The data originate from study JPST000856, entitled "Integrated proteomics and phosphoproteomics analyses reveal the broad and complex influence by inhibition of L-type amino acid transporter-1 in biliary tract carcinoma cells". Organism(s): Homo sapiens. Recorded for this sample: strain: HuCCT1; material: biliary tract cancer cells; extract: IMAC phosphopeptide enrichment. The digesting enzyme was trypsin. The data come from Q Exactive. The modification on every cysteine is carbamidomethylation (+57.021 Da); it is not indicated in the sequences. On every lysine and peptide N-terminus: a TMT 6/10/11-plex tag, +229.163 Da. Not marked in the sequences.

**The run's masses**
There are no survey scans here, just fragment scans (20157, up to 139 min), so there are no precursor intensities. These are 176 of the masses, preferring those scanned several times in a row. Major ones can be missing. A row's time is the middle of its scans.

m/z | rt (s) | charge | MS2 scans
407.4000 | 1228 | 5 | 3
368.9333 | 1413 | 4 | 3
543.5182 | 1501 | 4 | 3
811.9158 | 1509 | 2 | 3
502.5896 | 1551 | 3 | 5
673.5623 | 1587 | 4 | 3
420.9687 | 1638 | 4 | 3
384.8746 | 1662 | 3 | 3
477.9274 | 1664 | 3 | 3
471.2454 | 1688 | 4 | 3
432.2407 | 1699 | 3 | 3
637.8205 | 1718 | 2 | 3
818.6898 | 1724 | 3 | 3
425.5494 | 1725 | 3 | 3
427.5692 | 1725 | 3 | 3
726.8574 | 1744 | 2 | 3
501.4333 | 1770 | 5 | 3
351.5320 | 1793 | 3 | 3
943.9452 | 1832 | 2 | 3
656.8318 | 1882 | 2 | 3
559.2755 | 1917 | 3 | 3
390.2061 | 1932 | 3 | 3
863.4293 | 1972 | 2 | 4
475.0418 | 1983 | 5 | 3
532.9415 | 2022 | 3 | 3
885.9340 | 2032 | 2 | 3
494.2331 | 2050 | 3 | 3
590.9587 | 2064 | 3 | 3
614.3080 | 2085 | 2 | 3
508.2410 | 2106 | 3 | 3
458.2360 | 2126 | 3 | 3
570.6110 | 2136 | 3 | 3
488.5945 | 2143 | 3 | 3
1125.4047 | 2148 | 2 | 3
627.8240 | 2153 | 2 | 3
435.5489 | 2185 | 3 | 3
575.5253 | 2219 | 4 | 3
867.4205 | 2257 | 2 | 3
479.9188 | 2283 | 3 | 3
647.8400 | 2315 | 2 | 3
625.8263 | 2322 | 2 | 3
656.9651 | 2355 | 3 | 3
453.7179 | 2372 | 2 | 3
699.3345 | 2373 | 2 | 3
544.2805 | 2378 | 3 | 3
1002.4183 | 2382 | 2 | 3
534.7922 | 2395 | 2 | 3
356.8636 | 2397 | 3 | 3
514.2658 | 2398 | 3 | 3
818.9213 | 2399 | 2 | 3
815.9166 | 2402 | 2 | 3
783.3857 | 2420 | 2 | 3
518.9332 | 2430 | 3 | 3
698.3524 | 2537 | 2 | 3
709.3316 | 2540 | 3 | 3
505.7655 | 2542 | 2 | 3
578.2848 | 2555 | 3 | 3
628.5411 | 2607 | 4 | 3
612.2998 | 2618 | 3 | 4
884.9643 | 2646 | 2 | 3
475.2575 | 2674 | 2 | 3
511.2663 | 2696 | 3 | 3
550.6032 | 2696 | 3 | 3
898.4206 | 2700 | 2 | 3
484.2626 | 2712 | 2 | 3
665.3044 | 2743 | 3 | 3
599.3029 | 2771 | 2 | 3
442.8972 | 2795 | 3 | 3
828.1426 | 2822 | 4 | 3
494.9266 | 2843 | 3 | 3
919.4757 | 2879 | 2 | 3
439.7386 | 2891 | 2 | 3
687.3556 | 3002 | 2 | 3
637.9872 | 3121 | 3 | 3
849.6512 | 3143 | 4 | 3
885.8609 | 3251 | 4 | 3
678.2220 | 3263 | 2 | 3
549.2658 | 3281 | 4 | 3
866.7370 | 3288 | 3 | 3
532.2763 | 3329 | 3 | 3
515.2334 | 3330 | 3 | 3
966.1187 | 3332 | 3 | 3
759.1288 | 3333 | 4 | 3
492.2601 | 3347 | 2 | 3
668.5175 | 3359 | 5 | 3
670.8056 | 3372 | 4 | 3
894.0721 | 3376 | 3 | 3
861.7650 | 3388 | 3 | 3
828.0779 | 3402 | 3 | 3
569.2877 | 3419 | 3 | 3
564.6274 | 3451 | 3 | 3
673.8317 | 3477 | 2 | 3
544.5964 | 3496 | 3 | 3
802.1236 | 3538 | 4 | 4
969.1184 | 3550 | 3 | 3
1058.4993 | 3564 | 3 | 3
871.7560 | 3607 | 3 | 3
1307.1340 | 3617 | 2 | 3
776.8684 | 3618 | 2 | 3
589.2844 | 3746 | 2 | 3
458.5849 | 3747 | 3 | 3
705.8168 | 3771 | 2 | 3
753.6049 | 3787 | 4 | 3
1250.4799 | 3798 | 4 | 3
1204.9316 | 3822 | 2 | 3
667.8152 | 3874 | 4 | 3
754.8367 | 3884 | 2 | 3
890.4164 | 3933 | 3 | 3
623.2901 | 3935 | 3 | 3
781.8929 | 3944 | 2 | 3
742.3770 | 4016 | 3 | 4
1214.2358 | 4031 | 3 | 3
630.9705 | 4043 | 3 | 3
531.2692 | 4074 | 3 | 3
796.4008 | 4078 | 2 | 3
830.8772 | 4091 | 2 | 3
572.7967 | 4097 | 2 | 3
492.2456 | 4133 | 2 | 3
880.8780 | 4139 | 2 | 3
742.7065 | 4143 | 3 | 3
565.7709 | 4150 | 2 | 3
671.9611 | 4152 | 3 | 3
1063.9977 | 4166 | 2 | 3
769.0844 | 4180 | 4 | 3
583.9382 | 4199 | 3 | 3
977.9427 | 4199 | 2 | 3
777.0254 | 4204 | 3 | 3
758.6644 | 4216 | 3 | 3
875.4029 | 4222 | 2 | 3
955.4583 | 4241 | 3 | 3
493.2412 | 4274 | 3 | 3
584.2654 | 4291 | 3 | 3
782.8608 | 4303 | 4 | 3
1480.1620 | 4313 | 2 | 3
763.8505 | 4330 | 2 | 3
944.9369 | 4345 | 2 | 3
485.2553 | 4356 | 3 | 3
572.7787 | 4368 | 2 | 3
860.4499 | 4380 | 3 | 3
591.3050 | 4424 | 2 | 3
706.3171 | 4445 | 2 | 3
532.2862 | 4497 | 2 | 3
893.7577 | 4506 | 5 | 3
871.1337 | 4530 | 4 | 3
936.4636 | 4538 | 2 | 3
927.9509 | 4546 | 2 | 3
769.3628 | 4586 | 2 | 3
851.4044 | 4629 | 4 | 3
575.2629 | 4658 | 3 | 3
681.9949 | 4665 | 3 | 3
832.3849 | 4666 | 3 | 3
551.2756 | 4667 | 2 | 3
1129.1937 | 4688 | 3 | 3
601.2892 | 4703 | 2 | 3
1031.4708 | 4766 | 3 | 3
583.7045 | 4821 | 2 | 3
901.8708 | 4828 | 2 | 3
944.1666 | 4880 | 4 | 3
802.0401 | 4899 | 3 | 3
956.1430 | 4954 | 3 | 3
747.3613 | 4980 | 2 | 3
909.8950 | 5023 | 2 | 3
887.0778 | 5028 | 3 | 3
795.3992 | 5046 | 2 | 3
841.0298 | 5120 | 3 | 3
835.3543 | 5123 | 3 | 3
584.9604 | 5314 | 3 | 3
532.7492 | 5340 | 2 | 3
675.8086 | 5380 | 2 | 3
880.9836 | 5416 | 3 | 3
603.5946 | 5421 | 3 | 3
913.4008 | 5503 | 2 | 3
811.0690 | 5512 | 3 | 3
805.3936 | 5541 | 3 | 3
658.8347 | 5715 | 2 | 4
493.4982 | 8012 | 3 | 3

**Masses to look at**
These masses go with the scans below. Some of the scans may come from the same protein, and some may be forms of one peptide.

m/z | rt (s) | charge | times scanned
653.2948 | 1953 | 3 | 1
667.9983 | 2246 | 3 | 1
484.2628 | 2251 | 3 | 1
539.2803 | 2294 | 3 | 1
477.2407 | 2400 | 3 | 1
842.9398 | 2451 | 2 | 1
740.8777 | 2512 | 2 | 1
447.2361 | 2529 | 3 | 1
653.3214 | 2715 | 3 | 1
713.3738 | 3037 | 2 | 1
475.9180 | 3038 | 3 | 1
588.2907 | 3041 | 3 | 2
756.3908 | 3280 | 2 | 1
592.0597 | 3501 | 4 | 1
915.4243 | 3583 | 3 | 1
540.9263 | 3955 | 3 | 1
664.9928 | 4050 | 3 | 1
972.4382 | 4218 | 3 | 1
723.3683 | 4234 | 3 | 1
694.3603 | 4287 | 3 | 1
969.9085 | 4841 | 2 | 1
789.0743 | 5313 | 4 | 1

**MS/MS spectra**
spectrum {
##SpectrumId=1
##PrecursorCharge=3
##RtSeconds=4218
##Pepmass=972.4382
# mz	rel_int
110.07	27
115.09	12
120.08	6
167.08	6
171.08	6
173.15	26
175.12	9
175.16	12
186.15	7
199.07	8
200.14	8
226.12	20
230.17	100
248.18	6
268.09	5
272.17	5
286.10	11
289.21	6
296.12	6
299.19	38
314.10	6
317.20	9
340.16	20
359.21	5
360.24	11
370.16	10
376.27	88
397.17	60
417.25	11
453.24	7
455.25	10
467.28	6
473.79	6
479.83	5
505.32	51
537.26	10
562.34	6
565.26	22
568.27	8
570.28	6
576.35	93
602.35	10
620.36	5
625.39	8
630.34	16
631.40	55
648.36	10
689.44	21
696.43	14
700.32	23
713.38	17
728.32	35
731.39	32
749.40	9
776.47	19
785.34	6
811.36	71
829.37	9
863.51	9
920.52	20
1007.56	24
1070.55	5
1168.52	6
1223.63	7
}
Assigned peaks:
y1 +K	376.27
y2 +E	505.32
y3 +A	576.35
y4 +I	689.44
y5 +S	776.47
y6 +S	863.51
y7 +G	920.52
y8 +S	1007.56
y10 +SE	1223.63
b1 +S[+79.9663]	397.17
b3 +PA	565.26
b4 +Y	728.32
b5 +T	829.37
b8 +PQN	1168.52
b3-H3PO4	467.28
b4-H3PO4	630.34
b5-H3PO4	731.39
b5-H2O	811.36
b8-H3PO4	1070.55
a3	537.26
a4	700.32
internal-PQ	226.12
internal-PQN	340.16
internal-PQNL	453.24
internal-PQNLD	568.27
cleaved tag	230.17
Rank 1: S[+79.9663]PAYTPQNLDS[+79.9663]ESESGSSIAEK
Certainty: fairly high
Alternative assignments: S[+79.9663]PAYTPQNLDSES[+79.9663]ESGSSIAEK (very low)
The site of the modification is ambiguous.

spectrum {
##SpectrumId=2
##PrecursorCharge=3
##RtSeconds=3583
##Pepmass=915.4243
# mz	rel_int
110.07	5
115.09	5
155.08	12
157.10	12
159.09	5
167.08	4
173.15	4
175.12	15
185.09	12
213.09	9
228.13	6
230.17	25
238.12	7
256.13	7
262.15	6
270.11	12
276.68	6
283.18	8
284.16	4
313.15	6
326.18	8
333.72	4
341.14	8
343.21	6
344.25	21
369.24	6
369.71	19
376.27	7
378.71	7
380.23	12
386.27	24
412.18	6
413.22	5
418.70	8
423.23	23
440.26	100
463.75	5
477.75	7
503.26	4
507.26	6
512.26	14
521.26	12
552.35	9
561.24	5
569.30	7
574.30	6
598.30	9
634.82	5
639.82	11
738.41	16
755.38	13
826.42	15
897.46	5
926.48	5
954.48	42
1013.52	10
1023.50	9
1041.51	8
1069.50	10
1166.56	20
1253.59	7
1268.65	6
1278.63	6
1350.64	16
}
Assigned peaks:
y1 +R	175.12
y3 +PA	343.21
y4 +P	440.26
y5 +E	569.30
y6 +W	755.38
y7 +A	826.42
y8 +A	897.46
y9 +G	954.48
y9++	477.75
y10 +D	1069.50
y11 +P	1166.56
y12 +S	1253.59
y13 +P	1350.64
b1 +R	386.27
b5++	418.70
y3-NH3	326.18
y4-NH3	423.23
b3-H3PO4	552.35
b3-H3PO4++	276.68
b5-H3PO4	738.41
b5-H3PO4++	369.71
b6-H3PO4++	413.22
b8-H3PO4	1041.51
b8-H3PO4++	521.26
b8-H2O++	561.24
b10-H3PO4++	598.30
internal-PG	155.08
internal-SP-CO	157.10
internal-SP-H2O	167.08
internal-SP	185.09
internal-PD	213.09
internal-PGT-H2O	238.12
internal-PGT	256.13
internal-PDG	270.11
internal-PDGA	341.14
internal-PDGAA	412.18
Imm-W	159.09
cleaved tag	230.17
Rank 1: RPS[+79.9663]ADSESPGTPSPDGAAWEPPAR
Certainty: high

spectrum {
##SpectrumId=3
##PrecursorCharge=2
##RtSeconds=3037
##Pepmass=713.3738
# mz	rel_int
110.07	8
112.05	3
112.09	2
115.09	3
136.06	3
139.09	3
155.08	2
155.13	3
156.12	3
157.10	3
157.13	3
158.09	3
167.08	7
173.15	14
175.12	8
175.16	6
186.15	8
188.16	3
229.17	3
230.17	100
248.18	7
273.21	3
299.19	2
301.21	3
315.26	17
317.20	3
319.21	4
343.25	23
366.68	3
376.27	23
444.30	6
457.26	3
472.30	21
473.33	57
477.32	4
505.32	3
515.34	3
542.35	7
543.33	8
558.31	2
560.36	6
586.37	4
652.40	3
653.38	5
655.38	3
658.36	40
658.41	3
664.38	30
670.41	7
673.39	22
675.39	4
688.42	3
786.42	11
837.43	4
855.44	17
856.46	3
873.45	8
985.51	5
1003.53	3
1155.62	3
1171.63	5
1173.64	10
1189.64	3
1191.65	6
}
Assigned peaks:
y1 +K	376.27
y2 +P	473.33
b1 +L	343.25
b2 +E	472.30
b3 +A	543.33
b4 +D	658.36
b5 +Q	786.42
y3-H3PO4	542.35
y4-H3PO4	670.41
y7-H3PO4	985.51
b6-H3PO4	855.44
a1	315.26
a2	444.30
a3	515.34
precursor-H3PO4++	664.38
cleaved tag	230.17
Rank 1: LEADQS[+79.9663]PK
Certainty: high

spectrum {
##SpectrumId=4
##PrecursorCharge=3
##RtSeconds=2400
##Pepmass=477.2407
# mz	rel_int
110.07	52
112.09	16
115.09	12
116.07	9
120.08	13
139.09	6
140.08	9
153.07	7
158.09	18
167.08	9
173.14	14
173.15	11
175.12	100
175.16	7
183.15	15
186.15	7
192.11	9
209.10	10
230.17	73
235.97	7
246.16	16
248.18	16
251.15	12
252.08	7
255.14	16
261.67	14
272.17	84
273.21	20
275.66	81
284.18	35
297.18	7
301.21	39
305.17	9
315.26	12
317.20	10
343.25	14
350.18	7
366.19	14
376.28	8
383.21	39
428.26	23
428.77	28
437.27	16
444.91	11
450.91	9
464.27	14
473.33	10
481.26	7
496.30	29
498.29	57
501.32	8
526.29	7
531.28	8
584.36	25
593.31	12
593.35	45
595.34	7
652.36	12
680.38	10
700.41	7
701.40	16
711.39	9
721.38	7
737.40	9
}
Assigned peaks:
y1 +R	175.12
y2 +A	246.16
y3 +H	383.21
y3++	192.11
y4 +L	496.30
y5 +P	593.35
y5++	297.18
y6 +S	680.38
y7 +G	737.40
b1 +A	301.21
y1-NH3	158.09
y3-NH3	366.19
b3-H3PO4	498.29
b4-H3PO4	595.34
b5-H3PO4	652.36
a1	273.21
Imm-H	110.07
Imm-R-NH3	112.09
cleaved tag	230.17
Rank 1: AQS[+79.9663]PGSPLHAR
Certainty: fairly high

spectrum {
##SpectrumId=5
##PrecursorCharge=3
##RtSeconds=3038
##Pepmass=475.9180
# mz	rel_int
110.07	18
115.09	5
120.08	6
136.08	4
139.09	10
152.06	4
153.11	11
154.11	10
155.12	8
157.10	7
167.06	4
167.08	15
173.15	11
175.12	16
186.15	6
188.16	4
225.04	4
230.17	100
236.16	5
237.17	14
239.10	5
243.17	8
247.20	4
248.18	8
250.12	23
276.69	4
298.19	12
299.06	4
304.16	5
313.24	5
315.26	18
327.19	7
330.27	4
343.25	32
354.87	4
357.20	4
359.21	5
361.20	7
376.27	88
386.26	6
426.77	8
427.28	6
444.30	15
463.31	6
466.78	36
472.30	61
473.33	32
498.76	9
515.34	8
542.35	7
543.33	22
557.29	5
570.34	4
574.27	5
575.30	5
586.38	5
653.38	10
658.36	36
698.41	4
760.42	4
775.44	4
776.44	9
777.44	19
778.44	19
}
The same neutral mass as scan 3, in a different charge state and at about the same time. Recurring here: scan 3's b1, b2, b3, b4, y1 and y2.
Assigned peaks:
y1 +K	376.27
y2 +P	473.33
y2++	237.17
b1 +L	343.25
b2 +E	472.30
b3 +A	543.33
b4 +D	658.36
y3-H3PO4	542.35
a1	315.26
a2	444.30
a3	515.34
cleaved tag	230.17
Rank 1: LEADQS[+79.9663]PK
Certainty: high

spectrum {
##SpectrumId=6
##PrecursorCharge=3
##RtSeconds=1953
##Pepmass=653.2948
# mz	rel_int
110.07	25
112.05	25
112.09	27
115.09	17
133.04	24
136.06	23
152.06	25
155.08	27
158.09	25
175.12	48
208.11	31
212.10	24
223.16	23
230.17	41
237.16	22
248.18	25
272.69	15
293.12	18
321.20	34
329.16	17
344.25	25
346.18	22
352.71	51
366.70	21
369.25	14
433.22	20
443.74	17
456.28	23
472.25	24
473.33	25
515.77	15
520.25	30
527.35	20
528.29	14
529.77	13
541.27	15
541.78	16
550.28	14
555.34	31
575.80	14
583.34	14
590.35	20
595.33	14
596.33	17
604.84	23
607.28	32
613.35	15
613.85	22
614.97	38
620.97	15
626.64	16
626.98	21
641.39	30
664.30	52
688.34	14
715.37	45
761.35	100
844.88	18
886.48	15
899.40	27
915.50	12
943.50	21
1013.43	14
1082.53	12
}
Assigned peaks:
y1 +R	175.12
y4 +GGG	346.18
y5 +S	433.22
y6 +S	520.25
y7 +S	607.28
y8 +G	664.30
y9 +P	761.35
b2++ +RS	237.16
b4++ +VC	366.70
b6 +PG	886.48
b6++	443.74
b7 +G	943.50
b7++	472.25
b8++ +S	515.77
y1-NH3	158.09
y4-NH3	329.16
y5-H2O++	208.11
b2-NH3	456.28
b3-NH3	555.34
b4-NH3	715.37
b9-H3PO4++	550.28
a7	915.50
internal-PG	155.08
internal-PGG	212.10
Imm-R-NH3	112.09
Imm-C(cam)	133.04
cleaved tag	230.17
Rank 1: RSVCPGGSS[+79.9663]PGSSSGGGR
Certainty: fairly high

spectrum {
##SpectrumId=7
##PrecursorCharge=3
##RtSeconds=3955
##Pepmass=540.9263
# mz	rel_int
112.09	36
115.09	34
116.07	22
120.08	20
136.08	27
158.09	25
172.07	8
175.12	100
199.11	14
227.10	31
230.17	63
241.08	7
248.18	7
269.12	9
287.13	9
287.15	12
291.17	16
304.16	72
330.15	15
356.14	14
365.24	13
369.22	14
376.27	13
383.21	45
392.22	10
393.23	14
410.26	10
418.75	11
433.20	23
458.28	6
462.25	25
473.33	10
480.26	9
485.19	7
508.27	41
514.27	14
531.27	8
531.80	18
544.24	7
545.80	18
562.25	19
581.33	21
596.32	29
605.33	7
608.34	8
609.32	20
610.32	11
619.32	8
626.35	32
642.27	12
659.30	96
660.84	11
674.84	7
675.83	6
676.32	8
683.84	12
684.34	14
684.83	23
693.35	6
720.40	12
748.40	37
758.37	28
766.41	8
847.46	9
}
Assigned peaks:
y1 +R	175.12
y2 +E	304.16
y3 +E	433.20
y4 +E	562.25
y5 +P	659.30
y5++	330.15
y6 +V	758.37
y8++ +FR	531.27
b1 +Y	393.23
y1-NH3	158.09
y2-NH3	287.13
y4-H2O	544.24
y5-NH3	642.27
b2-H3PO4	462.25
b3-H3PO4	609.32
b4-H3PO4++	383.21
b7-H3PO4++	545.80
b8-H3PO4++	610.32
b9-H3PO4++	674.84
a1	365.24
precursor-H3PO4+++	508.27
internal-PE-CO	199.11
internal-PE	227.10
internal-PEE	356.14
internal-PEEE	485.19
Imm-R-NH3	112.09
Imm-F	120.08
Imm-Y	136.08
cleaved tag	230.17
Rank 1: YS[+79.9663]FRVPEEER
Certainty: high

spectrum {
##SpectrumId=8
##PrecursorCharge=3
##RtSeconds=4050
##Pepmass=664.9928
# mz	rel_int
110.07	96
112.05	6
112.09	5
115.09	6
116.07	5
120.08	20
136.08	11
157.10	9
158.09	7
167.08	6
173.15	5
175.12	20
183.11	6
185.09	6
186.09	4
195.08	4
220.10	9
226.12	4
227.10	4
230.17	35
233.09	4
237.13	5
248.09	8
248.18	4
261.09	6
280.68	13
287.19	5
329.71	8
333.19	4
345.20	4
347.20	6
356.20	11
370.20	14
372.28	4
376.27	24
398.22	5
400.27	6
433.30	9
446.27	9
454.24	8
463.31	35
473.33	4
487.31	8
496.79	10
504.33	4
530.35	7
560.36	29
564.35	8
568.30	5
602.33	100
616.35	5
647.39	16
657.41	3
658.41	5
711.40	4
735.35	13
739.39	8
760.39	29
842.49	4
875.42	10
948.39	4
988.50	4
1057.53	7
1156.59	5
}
Assigned peaks:
y1 +R	175.12
y3 +GT	333.19
y4 +L	446.27
y7 +GQE	760.39
y8 +D	875.42
y9 +L	988.50
b1 +G	287.19
b2 +L	400.27
b3 +S	487.31
b4 +D	602.33
b5 +H	739.39
b5++	370.20
y1-NH3	158.09
y10-H3PO4	1057.53
y11-H3PO4	1156.59
b7-H3PO4++	454.24
b9-H3PO4++	568.30
a2	372.28
a5	711.40
internal-GQ	186.09
internal-HV	237.13
Imm-H	110.07
Imm-R-NH3	112.09
cleaved tag	230.17
Rank 1: GLSDHVS[+79.9663]LDGQELGTR
Certainty: high

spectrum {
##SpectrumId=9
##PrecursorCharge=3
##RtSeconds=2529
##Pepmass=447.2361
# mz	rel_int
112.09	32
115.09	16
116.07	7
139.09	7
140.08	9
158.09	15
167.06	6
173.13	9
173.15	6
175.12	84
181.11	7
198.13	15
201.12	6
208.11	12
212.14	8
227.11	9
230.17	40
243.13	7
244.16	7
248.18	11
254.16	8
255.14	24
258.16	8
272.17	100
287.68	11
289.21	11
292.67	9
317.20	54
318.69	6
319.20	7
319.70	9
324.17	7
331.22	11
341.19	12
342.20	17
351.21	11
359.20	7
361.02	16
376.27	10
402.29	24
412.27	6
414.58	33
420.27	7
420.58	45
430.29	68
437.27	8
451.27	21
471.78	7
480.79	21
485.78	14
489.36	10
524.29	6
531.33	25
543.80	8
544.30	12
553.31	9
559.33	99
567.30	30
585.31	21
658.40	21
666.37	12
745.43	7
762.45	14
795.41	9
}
Assigned peaks:
y1 +R	175.12
y2 +P	272.17
b1 +S	317.20
b2 +L	430.29
b3 +E	559.33
b4 +V	658.40
b5 +S	745.43
b6++ +R	451.27
y1-NH3	158.09
y2-H2O	254.16
y2-NH3	255.14
y3-H3PO4	341.19
y5-H3PO4++	292.67
y6-H3PO4++	342.20
b2-H2O	412.27
b7-H3PO4++	485.78
a1	289.21
a2	402.29
a3	531.33
precursor-H3PO4+++	414.58
internal-LE	243.13
Imm-R-NH3	112.09
cleaved tag	230.17
Rank 1: SLEVSRS[+79.9663]PR
Certainty: high

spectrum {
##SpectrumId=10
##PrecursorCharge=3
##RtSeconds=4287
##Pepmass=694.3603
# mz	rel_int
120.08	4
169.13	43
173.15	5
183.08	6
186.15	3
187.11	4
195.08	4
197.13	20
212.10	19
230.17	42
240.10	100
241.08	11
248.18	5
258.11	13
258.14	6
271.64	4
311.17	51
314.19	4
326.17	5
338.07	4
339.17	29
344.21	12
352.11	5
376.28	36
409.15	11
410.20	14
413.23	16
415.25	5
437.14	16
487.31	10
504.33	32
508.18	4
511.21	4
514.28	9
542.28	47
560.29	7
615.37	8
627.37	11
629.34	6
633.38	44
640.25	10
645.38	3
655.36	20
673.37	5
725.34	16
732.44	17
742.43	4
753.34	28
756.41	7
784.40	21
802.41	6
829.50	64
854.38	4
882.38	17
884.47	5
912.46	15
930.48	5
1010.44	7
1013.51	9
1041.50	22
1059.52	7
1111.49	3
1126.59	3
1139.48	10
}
Assigned peaks:
y1 +K	376.28
y2 +Q	504.33
y3 +E	633.38
y4 +V	732.44
y5 +P	829.50
y5++	415.25
b1 +N	344.21
b2 +S[+79.9663]	511.21
b3 +E	640.25
b4 +I	753.34
b5 +E	882.38
b6 +Q	1010.44
b7 +E	1139.48
y2-NH3	487.31
y3-H2O	615.37
b2-H3PO4	413.23
b3-H3PO4	542.28
b4-H3PO4	655.36
b5-H3PO4	784.40
b6-H3PO4	912.46
b7-H3PO4	1041.50
a4	725.34
a5	854.38
a7	1111.49
internal-PV-CO	169.13
internal-PV	197.13
internal-EQ-H2O	240.10
internal-EQ	258.11
internal-PVE	326.17
cleaved tag	230.17
Rank 1: NS[+79.9663]EIEQEIPVEQK
Certainty: high

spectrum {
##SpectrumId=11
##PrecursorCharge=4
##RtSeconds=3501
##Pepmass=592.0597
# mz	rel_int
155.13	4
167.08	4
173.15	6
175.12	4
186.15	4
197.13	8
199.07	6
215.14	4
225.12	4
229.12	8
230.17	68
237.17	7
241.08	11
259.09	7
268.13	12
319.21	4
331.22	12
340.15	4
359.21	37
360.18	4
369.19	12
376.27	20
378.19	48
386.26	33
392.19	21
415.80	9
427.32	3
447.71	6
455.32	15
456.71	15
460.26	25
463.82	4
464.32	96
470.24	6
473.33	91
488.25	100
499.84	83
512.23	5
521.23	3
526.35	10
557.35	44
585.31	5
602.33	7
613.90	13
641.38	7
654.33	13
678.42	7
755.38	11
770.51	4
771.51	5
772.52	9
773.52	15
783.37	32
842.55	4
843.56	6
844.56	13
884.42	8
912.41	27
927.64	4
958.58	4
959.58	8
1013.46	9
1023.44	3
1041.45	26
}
Assigned peaks:
y1 +K	376.27
y2 +P	473.33
y2++	237.17
y3++ +K	415.80
y4 +P	927.64
y4++	464.32
y5++ +A	499.84
y6++ +D	557.35
y7++ +I	613.90
y8++ +E	678.42
b1 +E	359.21
b2 +E	488.25
b3 +P	585.31
y2-H2O	455.32
b2-H2O	470.24
b4-H3PO4	654.33
b5-H3PO4	783.37
b6-H3PO4	912.41
b7-H3PO4	1041.45
a1	331.22
a2	460.26
internal-ID	229.12
internal-EE-H2O	241.08
internal-EE	259.09
internal-APK	526.35
internal-DAPK	641.38
cleaved tag	230.17
Rank 1: EEPS[+79.9663]EEEIDAPKPK
Certainty: high

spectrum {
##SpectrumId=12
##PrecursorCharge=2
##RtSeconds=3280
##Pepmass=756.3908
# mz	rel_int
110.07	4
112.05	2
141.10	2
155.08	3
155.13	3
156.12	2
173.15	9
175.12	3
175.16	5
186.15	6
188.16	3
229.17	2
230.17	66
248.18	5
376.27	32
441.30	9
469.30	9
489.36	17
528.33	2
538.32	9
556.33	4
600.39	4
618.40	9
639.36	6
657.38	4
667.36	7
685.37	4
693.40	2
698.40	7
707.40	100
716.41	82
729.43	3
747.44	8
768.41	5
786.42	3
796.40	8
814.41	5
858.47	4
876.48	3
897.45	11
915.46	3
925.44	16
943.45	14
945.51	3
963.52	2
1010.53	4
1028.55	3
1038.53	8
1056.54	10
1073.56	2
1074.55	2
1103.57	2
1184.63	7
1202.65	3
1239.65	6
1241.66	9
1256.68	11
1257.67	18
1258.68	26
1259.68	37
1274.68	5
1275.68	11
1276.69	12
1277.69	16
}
Assigned peaks: no assignments
Rank 1: not identified

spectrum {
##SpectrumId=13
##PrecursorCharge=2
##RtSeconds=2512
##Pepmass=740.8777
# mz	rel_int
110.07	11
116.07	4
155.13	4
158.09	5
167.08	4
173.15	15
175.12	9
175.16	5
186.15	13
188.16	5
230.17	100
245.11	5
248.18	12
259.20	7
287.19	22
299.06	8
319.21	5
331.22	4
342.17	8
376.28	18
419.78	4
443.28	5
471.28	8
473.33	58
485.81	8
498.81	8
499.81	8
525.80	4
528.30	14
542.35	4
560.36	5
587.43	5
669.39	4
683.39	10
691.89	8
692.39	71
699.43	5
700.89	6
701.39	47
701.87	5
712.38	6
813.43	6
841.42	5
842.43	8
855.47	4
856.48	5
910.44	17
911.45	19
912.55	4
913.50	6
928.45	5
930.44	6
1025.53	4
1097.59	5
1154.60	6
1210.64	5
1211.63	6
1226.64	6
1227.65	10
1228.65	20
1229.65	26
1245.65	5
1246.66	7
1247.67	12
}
Assigned peaks: no assignments
Rank 1: none found

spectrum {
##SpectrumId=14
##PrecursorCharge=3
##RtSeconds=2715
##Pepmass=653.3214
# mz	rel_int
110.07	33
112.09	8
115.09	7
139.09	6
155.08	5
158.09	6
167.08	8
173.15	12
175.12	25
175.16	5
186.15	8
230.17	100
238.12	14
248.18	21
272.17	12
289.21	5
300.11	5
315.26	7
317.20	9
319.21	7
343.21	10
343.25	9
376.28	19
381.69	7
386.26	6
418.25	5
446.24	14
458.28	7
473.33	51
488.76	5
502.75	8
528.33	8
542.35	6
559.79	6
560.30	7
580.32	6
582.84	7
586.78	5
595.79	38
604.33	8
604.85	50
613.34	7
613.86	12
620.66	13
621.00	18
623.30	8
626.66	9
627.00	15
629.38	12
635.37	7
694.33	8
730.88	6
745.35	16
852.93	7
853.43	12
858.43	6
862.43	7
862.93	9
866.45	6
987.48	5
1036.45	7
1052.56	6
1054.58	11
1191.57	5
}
Assigned peaks:
y1 +K	376.28
y2 +P	473.33
b1 +S	317.20
b2 +E	446.24
b4++ +CR	381.69
b6++ +LE	502.75
b8++ +AD	595.79
y3-H3PO4	542.35
y3-NH3	623.30
b4-NH3	745.35
b5-NH3	858.43
b6-NH3	987.48
b8-H2O++	586.78
b10-H3PO4++	694.33
a1	289.21
a2	418.25
precursor-H3PO4+++	620.66
Imm-R-NH3	112.09
cleaved tag	230.17
precursor-H3PO4+++ isotope	621.00
Rank 1: SECRLEADQS[+79.9663]PK
Certainty: high

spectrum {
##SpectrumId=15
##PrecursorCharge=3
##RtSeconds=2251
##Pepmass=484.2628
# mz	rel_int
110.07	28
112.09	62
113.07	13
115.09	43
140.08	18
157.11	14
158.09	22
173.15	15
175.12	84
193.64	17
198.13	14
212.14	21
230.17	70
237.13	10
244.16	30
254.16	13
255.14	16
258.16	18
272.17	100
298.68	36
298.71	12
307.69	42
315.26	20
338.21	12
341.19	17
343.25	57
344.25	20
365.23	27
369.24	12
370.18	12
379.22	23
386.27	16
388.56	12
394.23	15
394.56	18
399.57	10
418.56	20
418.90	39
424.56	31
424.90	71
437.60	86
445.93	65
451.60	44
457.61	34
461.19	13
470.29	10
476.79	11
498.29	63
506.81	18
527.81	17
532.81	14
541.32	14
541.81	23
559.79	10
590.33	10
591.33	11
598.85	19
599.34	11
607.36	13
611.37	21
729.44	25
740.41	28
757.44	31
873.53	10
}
Assigned peaks:
y1 +R	175.12
y2 +P	272.17
b1 +R	386.27
b1++	193.64
b2++ +E	258.16
b4 +LE	757.44
b4++	379.22
b6++ +VR	506.81
y1-H2O	157.11
y1-NH3	158.09
y2-H2O	254.16
y2-NH3	255.14
y3-H3PO4	341.19
y5-H3PO4++	298.68
b2-NH3	498.29
b3-NH3	611.37
b4-NH3	740.41
b7-H3PO4++	541.32
a4	729.44
precursor-H3PO4+++	451.60
Imm-R-NH3	112.09
cleaved tag	230.17
Rank 1: RELEVRS[+79.9663]PR
Certainty: high

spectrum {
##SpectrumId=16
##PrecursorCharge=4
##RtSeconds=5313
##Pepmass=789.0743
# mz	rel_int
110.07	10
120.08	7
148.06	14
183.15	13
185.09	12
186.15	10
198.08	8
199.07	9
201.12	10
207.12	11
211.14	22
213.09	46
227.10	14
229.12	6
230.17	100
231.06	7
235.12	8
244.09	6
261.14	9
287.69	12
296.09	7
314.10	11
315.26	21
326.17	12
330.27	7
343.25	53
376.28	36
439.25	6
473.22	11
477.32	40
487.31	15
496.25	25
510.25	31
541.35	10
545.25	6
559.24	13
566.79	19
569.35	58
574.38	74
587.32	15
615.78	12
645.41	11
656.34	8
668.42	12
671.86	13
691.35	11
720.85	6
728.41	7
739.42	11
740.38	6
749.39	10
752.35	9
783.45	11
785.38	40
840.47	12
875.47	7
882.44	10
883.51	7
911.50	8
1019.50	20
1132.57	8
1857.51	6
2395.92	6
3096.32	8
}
Assigned peaks: no assignments
Rank 1: none found

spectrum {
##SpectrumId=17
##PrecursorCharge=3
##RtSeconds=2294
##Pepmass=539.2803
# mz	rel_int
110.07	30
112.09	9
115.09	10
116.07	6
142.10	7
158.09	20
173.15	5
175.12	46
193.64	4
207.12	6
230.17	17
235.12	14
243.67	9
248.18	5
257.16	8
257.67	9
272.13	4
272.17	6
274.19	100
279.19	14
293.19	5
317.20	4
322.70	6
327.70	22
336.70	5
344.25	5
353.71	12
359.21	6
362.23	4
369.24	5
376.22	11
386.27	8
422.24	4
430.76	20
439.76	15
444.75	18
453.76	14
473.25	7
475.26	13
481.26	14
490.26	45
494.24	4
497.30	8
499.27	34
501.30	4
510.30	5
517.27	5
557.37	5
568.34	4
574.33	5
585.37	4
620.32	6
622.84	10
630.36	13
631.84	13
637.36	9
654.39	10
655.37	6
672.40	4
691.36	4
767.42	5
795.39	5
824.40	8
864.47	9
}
Assigned peaks:
y1 +R	175.12
y2 +V	274.19
y4 +QD	517.27
y5 +L	630.36
y6 +H	767.42
y7 +P	864.47
b1 +R	386.27
b1++	193.64
b2++ +Q	257.67
b3 +A	585.37
b3++	293.19
y1-NH3	158.09
y2-NH3	257.16
y4-H2O	499.27
b2-NH3	497.30
b3-NH3	568.34
b4-H3PO4	654.39
b4-H3PO4++	327.70
b5-H3PO4++	376.22
b6-H3PO4++	444.75
b7-H3PO4++	501.30
b9-H3PO4++	622.84
a3	557.37
internal-PH-CO	207.12
internal-PH	235.12
internal-HLQD	494.24
Imm-H	110.07
Imm-R-NH3	112.09
cleaved tag	230.17
Rank 1: RQAS[+79.9663]PHLQDVR
Certainty: high

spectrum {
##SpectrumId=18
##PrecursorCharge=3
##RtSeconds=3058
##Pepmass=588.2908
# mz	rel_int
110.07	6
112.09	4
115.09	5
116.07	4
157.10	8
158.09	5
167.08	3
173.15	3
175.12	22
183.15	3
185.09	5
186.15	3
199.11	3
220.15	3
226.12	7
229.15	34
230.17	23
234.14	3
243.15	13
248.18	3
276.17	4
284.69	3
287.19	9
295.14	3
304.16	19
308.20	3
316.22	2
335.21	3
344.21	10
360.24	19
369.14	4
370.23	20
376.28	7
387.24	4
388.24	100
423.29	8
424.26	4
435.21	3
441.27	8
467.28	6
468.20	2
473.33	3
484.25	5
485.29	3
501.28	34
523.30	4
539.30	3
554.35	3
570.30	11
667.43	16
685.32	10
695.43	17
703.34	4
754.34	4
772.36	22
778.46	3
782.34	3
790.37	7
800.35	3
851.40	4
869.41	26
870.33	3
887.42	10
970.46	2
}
Assigned peaks:
y1 +R	175.12
y2 +T	276.17
y4 +PQ	501.28
y7 +SDS[+79.9663]	870.33
b1 +G	287.19
b2 +T	388.24
b3 +P	485.29
b5 +PL	695.43
y1-NH3	158.09
y4-NH3	484.25
y5-H3PO4	570.30
y6-H3PO4	685.32
y7-H3PO4	772.36
y8-H3PO4	869.41
y8-H3PO4++	435.21
y9-H3PO4	970.46
b2-H2O	370.23
b3-H2O	467.28
b6-H2O	778.46
a2	360.24
a5	667.43
internal-PS-CO	157.10
internal-PS-H2O	167.08
internal-PS	185.09
internal-TP	199.11
internal-PQ	226.12
internal-PPL	308.20
Imm-R-NH3	112.09
cleaved tag	230.17
Rank 1: GTPPLTPSDS[+79.9663]PQTR
Certainty: medium
Alternative assignments: GTPPLT[+79.9663]PSDSPQTR (very low); GTPPLTPS[+79.9663]DSPQTR (very low)
The site of the modification is ambiguous.

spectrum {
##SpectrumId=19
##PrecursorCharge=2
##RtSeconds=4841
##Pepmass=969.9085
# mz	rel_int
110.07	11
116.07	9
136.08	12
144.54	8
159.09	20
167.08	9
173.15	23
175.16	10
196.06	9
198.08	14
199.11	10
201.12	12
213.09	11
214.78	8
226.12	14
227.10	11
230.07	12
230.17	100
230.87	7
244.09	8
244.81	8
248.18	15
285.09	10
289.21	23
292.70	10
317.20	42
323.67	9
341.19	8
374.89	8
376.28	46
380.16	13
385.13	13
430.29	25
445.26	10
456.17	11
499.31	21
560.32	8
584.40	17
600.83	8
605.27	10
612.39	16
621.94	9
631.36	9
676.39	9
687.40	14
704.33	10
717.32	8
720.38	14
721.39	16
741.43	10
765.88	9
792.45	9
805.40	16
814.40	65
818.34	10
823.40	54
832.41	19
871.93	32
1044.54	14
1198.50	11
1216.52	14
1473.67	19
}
Assigned peaks:
y1 +P	116.07
b1 +S	317.20
b2 +L	430.29
y2-H2O	213.09
b3-H3PO4	499.31
b4-H3PO4	612.39
b5-H3PO4	741.43
b8-H3PO4	1044.54
b9-H3PO4++	600.83
a1	289.21
Imm-W	159.09
cleaved tag	230.17
Rank 1: SLS[+79.9663]LESTDRGS[+79.9663]WDP
Certainty: medium
Alternative assignments: SLS[+79.9663]LES[+79.9663]TDRGSWDP (very low); SLS[+79.9663]LEST[+79.9663]DRGSWDP (very low)
The site of the modification is ambiguous.

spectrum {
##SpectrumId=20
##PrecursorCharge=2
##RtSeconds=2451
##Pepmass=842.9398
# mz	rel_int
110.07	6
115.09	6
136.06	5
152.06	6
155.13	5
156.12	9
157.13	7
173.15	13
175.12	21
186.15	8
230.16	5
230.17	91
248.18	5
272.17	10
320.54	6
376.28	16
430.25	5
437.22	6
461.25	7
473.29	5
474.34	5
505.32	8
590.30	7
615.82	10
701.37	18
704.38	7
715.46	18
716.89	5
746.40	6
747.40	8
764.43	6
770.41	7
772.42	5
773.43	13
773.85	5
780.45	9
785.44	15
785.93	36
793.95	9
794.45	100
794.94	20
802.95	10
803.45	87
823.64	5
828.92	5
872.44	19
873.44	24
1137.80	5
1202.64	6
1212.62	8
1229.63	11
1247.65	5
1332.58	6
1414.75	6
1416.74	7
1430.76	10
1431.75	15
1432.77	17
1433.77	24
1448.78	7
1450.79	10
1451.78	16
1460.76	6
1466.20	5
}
Assigned peaks:
y1 +K	376.28
y2 +E	505.32
y4 +PI	715.46
b3 +GSS	461.25
b4 +E	590.30
b5 +R	746.40
b7-H3PO4	872.44
precursor-H3PO4++	793.95
cleaved tag	230.17
Rank 1: GSSERGS[+79.9663]PIEK
Certainty: fairly high

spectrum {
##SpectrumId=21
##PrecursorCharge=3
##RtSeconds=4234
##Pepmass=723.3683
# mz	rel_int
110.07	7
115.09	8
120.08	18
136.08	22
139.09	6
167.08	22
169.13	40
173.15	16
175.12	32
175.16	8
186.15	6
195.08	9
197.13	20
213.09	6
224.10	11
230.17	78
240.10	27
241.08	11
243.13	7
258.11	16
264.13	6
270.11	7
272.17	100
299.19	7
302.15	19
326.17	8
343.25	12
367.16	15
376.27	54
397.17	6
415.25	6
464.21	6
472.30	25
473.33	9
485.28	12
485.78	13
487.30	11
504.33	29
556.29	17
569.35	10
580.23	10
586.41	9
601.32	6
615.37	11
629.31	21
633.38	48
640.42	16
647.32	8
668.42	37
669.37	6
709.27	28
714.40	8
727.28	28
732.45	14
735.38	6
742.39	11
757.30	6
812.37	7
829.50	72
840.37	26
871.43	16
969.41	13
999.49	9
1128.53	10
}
Compared with scan 10, the neutral mass is about 87.02 Da heavier. The peaks in common include scan 10's y1, y2, y3, y4, y5 and y5++. Moved by the same mass: that scan's b3 to 727.28 (b4 here), b4 to 840.37 (b5 here), b5 to 969.41 (b6 here).
Assigned peaks:
y1 +K	376.27
y2 +Q	504.33
y3 +E	633.38
y4 +V	732.45
y5 +P	829.50
y5++	415.25
b1 +S[+79.9663]	397.17
b4 +NSE	727.28
b5 +I	840.37
b6 +E	969.41
y2-NH3	487.30
y3-H2O	615.37
b3-H2O	580.23
b4-H3PO4	629.31
b4-H2O	709.27
b5-H3PO4	742.39
b6-H3PO4	871.43
b7-H3PO4	999.49
b8-H3PO4	1128.53
a5	812.37
internal-PVE	326.17
cleaved tag	230.17
Rank 1: S[+79.9663]NSEIEQEIPVEQK
Certainty: high

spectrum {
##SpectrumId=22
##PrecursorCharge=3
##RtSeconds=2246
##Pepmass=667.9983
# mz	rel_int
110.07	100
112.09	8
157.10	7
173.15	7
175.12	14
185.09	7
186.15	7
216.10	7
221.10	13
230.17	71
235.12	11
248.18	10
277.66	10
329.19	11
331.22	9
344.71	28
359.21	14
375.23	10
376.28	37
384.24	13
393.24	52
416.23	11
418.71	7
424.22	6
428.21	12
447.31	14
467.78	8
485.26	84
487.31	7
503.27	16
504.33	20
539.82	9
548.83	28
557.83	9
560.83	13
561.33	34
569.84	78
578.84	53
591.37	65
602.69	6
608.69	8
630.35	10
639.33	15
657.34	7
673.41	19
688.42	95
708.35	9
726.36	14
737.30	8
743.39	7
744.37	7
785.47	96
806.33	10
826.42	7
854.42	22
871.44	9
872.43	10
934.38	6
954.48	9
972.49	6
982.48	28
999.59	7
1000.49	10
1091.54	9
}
Assigned peaks:
y1 +K	376.28
y2 +Q	504.33
y3 +S	591.37
y4 +P	688.42
y4++	344.71
y5 +P	785.47
y5++	393.24
b1 +E	359.21
b2 +G	416.23
b5 +S[+79.9663]PG	737.30
y2-NH3	487.31
b3-H3PO4	485.26
b5-H3PO4	639.33
b6-H3PO4	726.36
b6-H2O	806.33
b7-H3PO4	854.42
b7-H2O	934.38
b8-H3PO4	982.48
a1	331.22
internal-PS-CO	157.10
internal-PS	185.09
internal-SQ	216.10
internal-HP	235.12
Imm-H	110.07
cleaved tag	230.17
Rank 1: EGS[+79.9663]PGSQQHPPSQK
Certainty: low
Alternative assignments: EGSPGS[+79.9663]QQHPPSQK (very low)
The site of the modification is ambiguous.

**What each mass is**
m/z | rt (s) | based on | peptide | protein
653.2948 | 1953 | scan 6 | RSVCPGGSS[+79.9663]PGSSSGGGR | SOWAHC
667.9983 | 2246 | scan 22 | EGS[+79.9663]PGSQQHPPSQK (site uncertain) | SHROOM2
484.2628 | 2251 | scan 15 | RELEVRS[+79.9663]PR | DPM1
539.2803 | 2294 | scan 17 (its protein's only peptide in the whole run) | RQAS[+79.9663]PHLQDVR | SYNE4 (rests on one peptide)
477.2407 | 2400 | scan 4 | AQS[+79.9663]PGSPLHAR | SHROOM2
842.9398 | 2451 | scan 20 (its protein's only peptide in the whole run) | GSSERGS[+79.9663]PIEK | TRPS1 (rests on one peptide)
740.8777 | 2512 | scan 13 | not assigned | -
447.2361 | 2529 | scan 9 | SLEVSRS[+79.9663]PR | DPM1
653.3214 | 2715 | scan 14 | SECRLEADQS[+79.9663]PK | CENPF
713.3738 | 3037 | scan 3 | LEADQS[+79.9663]PK | CENPF
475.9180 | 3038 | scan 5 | LEADQS[+79.9663]PK | CENPF
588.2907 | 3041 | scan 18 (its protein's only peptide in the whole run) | GTPPLTPSDS[+79.9663]PQTR (site uncertain) | ZCCHC8 (rests on one peptide)
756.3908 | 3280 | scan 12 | not assigned | -
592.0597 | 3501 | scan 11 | EEPS[+79.9663]EEEIDAPKPK | DDX21
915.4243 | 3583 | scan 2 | RPS[+79.9663]ADSESPGTPSPDGAAWEPPAR | ARHGEF17
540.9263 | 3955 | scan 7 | YS[+79.9663]FRVPEEER | CDC42BPA
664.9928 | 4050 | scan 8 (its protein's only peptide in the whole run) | GLSDHVS[+79.9663]LDGQELGTR | SH3BP5L (rests on one peptide)
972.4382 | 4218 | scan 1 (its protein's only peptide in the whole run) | S[+79.9663]PAYTPQNLDS[+79.9663]ESESGSSIAEK (site uncertain) | MED1 (rests on one peptide)
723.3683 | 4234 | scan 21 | S[+79.9663]NSEIEQEIPVEQK | DDX21
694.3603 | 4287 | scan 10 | NS[+79.9663]EIEQEIPVEQK | DDX21
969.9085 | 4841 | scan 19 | SLS[+79.9663]LESTDRGS[+79.9663]WDP (site uncertain) | CDC42BPA
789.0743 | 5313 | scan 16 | not assigned | -

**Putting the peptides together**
- Scans 3, 5 and 14: 2 peptides of Centromere protein F (CENPF, P49454). These scans cover residues 812-823 of its 3114 residues.
- Scans 4 and 22: 2 peptides of Protein Shroom2 (SHROOM2, Q13796). These scans cover residues 972-985 and 1034-1044 of its 1616 residues.
- Scans 7 and 19: 2 peptides of Serine/threonine-protein kinase MRCK alpha (CDC42BPA, Q5VT25). These scans cover residues 1544-1553 and 1719-1732 of its 1732 residues.
- Scans 9 and 15: 2 peptides of Dolichol-phosphate mannosyltransferase subunit 1 (DPM1, O60762). These scans cover residues 3-11 and 15-23 of its 260 residues.
- Scans 10, 11 and 21: 3 peptides of Nucleolar RNA helicase 2 (DDX21, Q9NR30). These scans cover residues 118-131 and 171-184 of its 783 residues.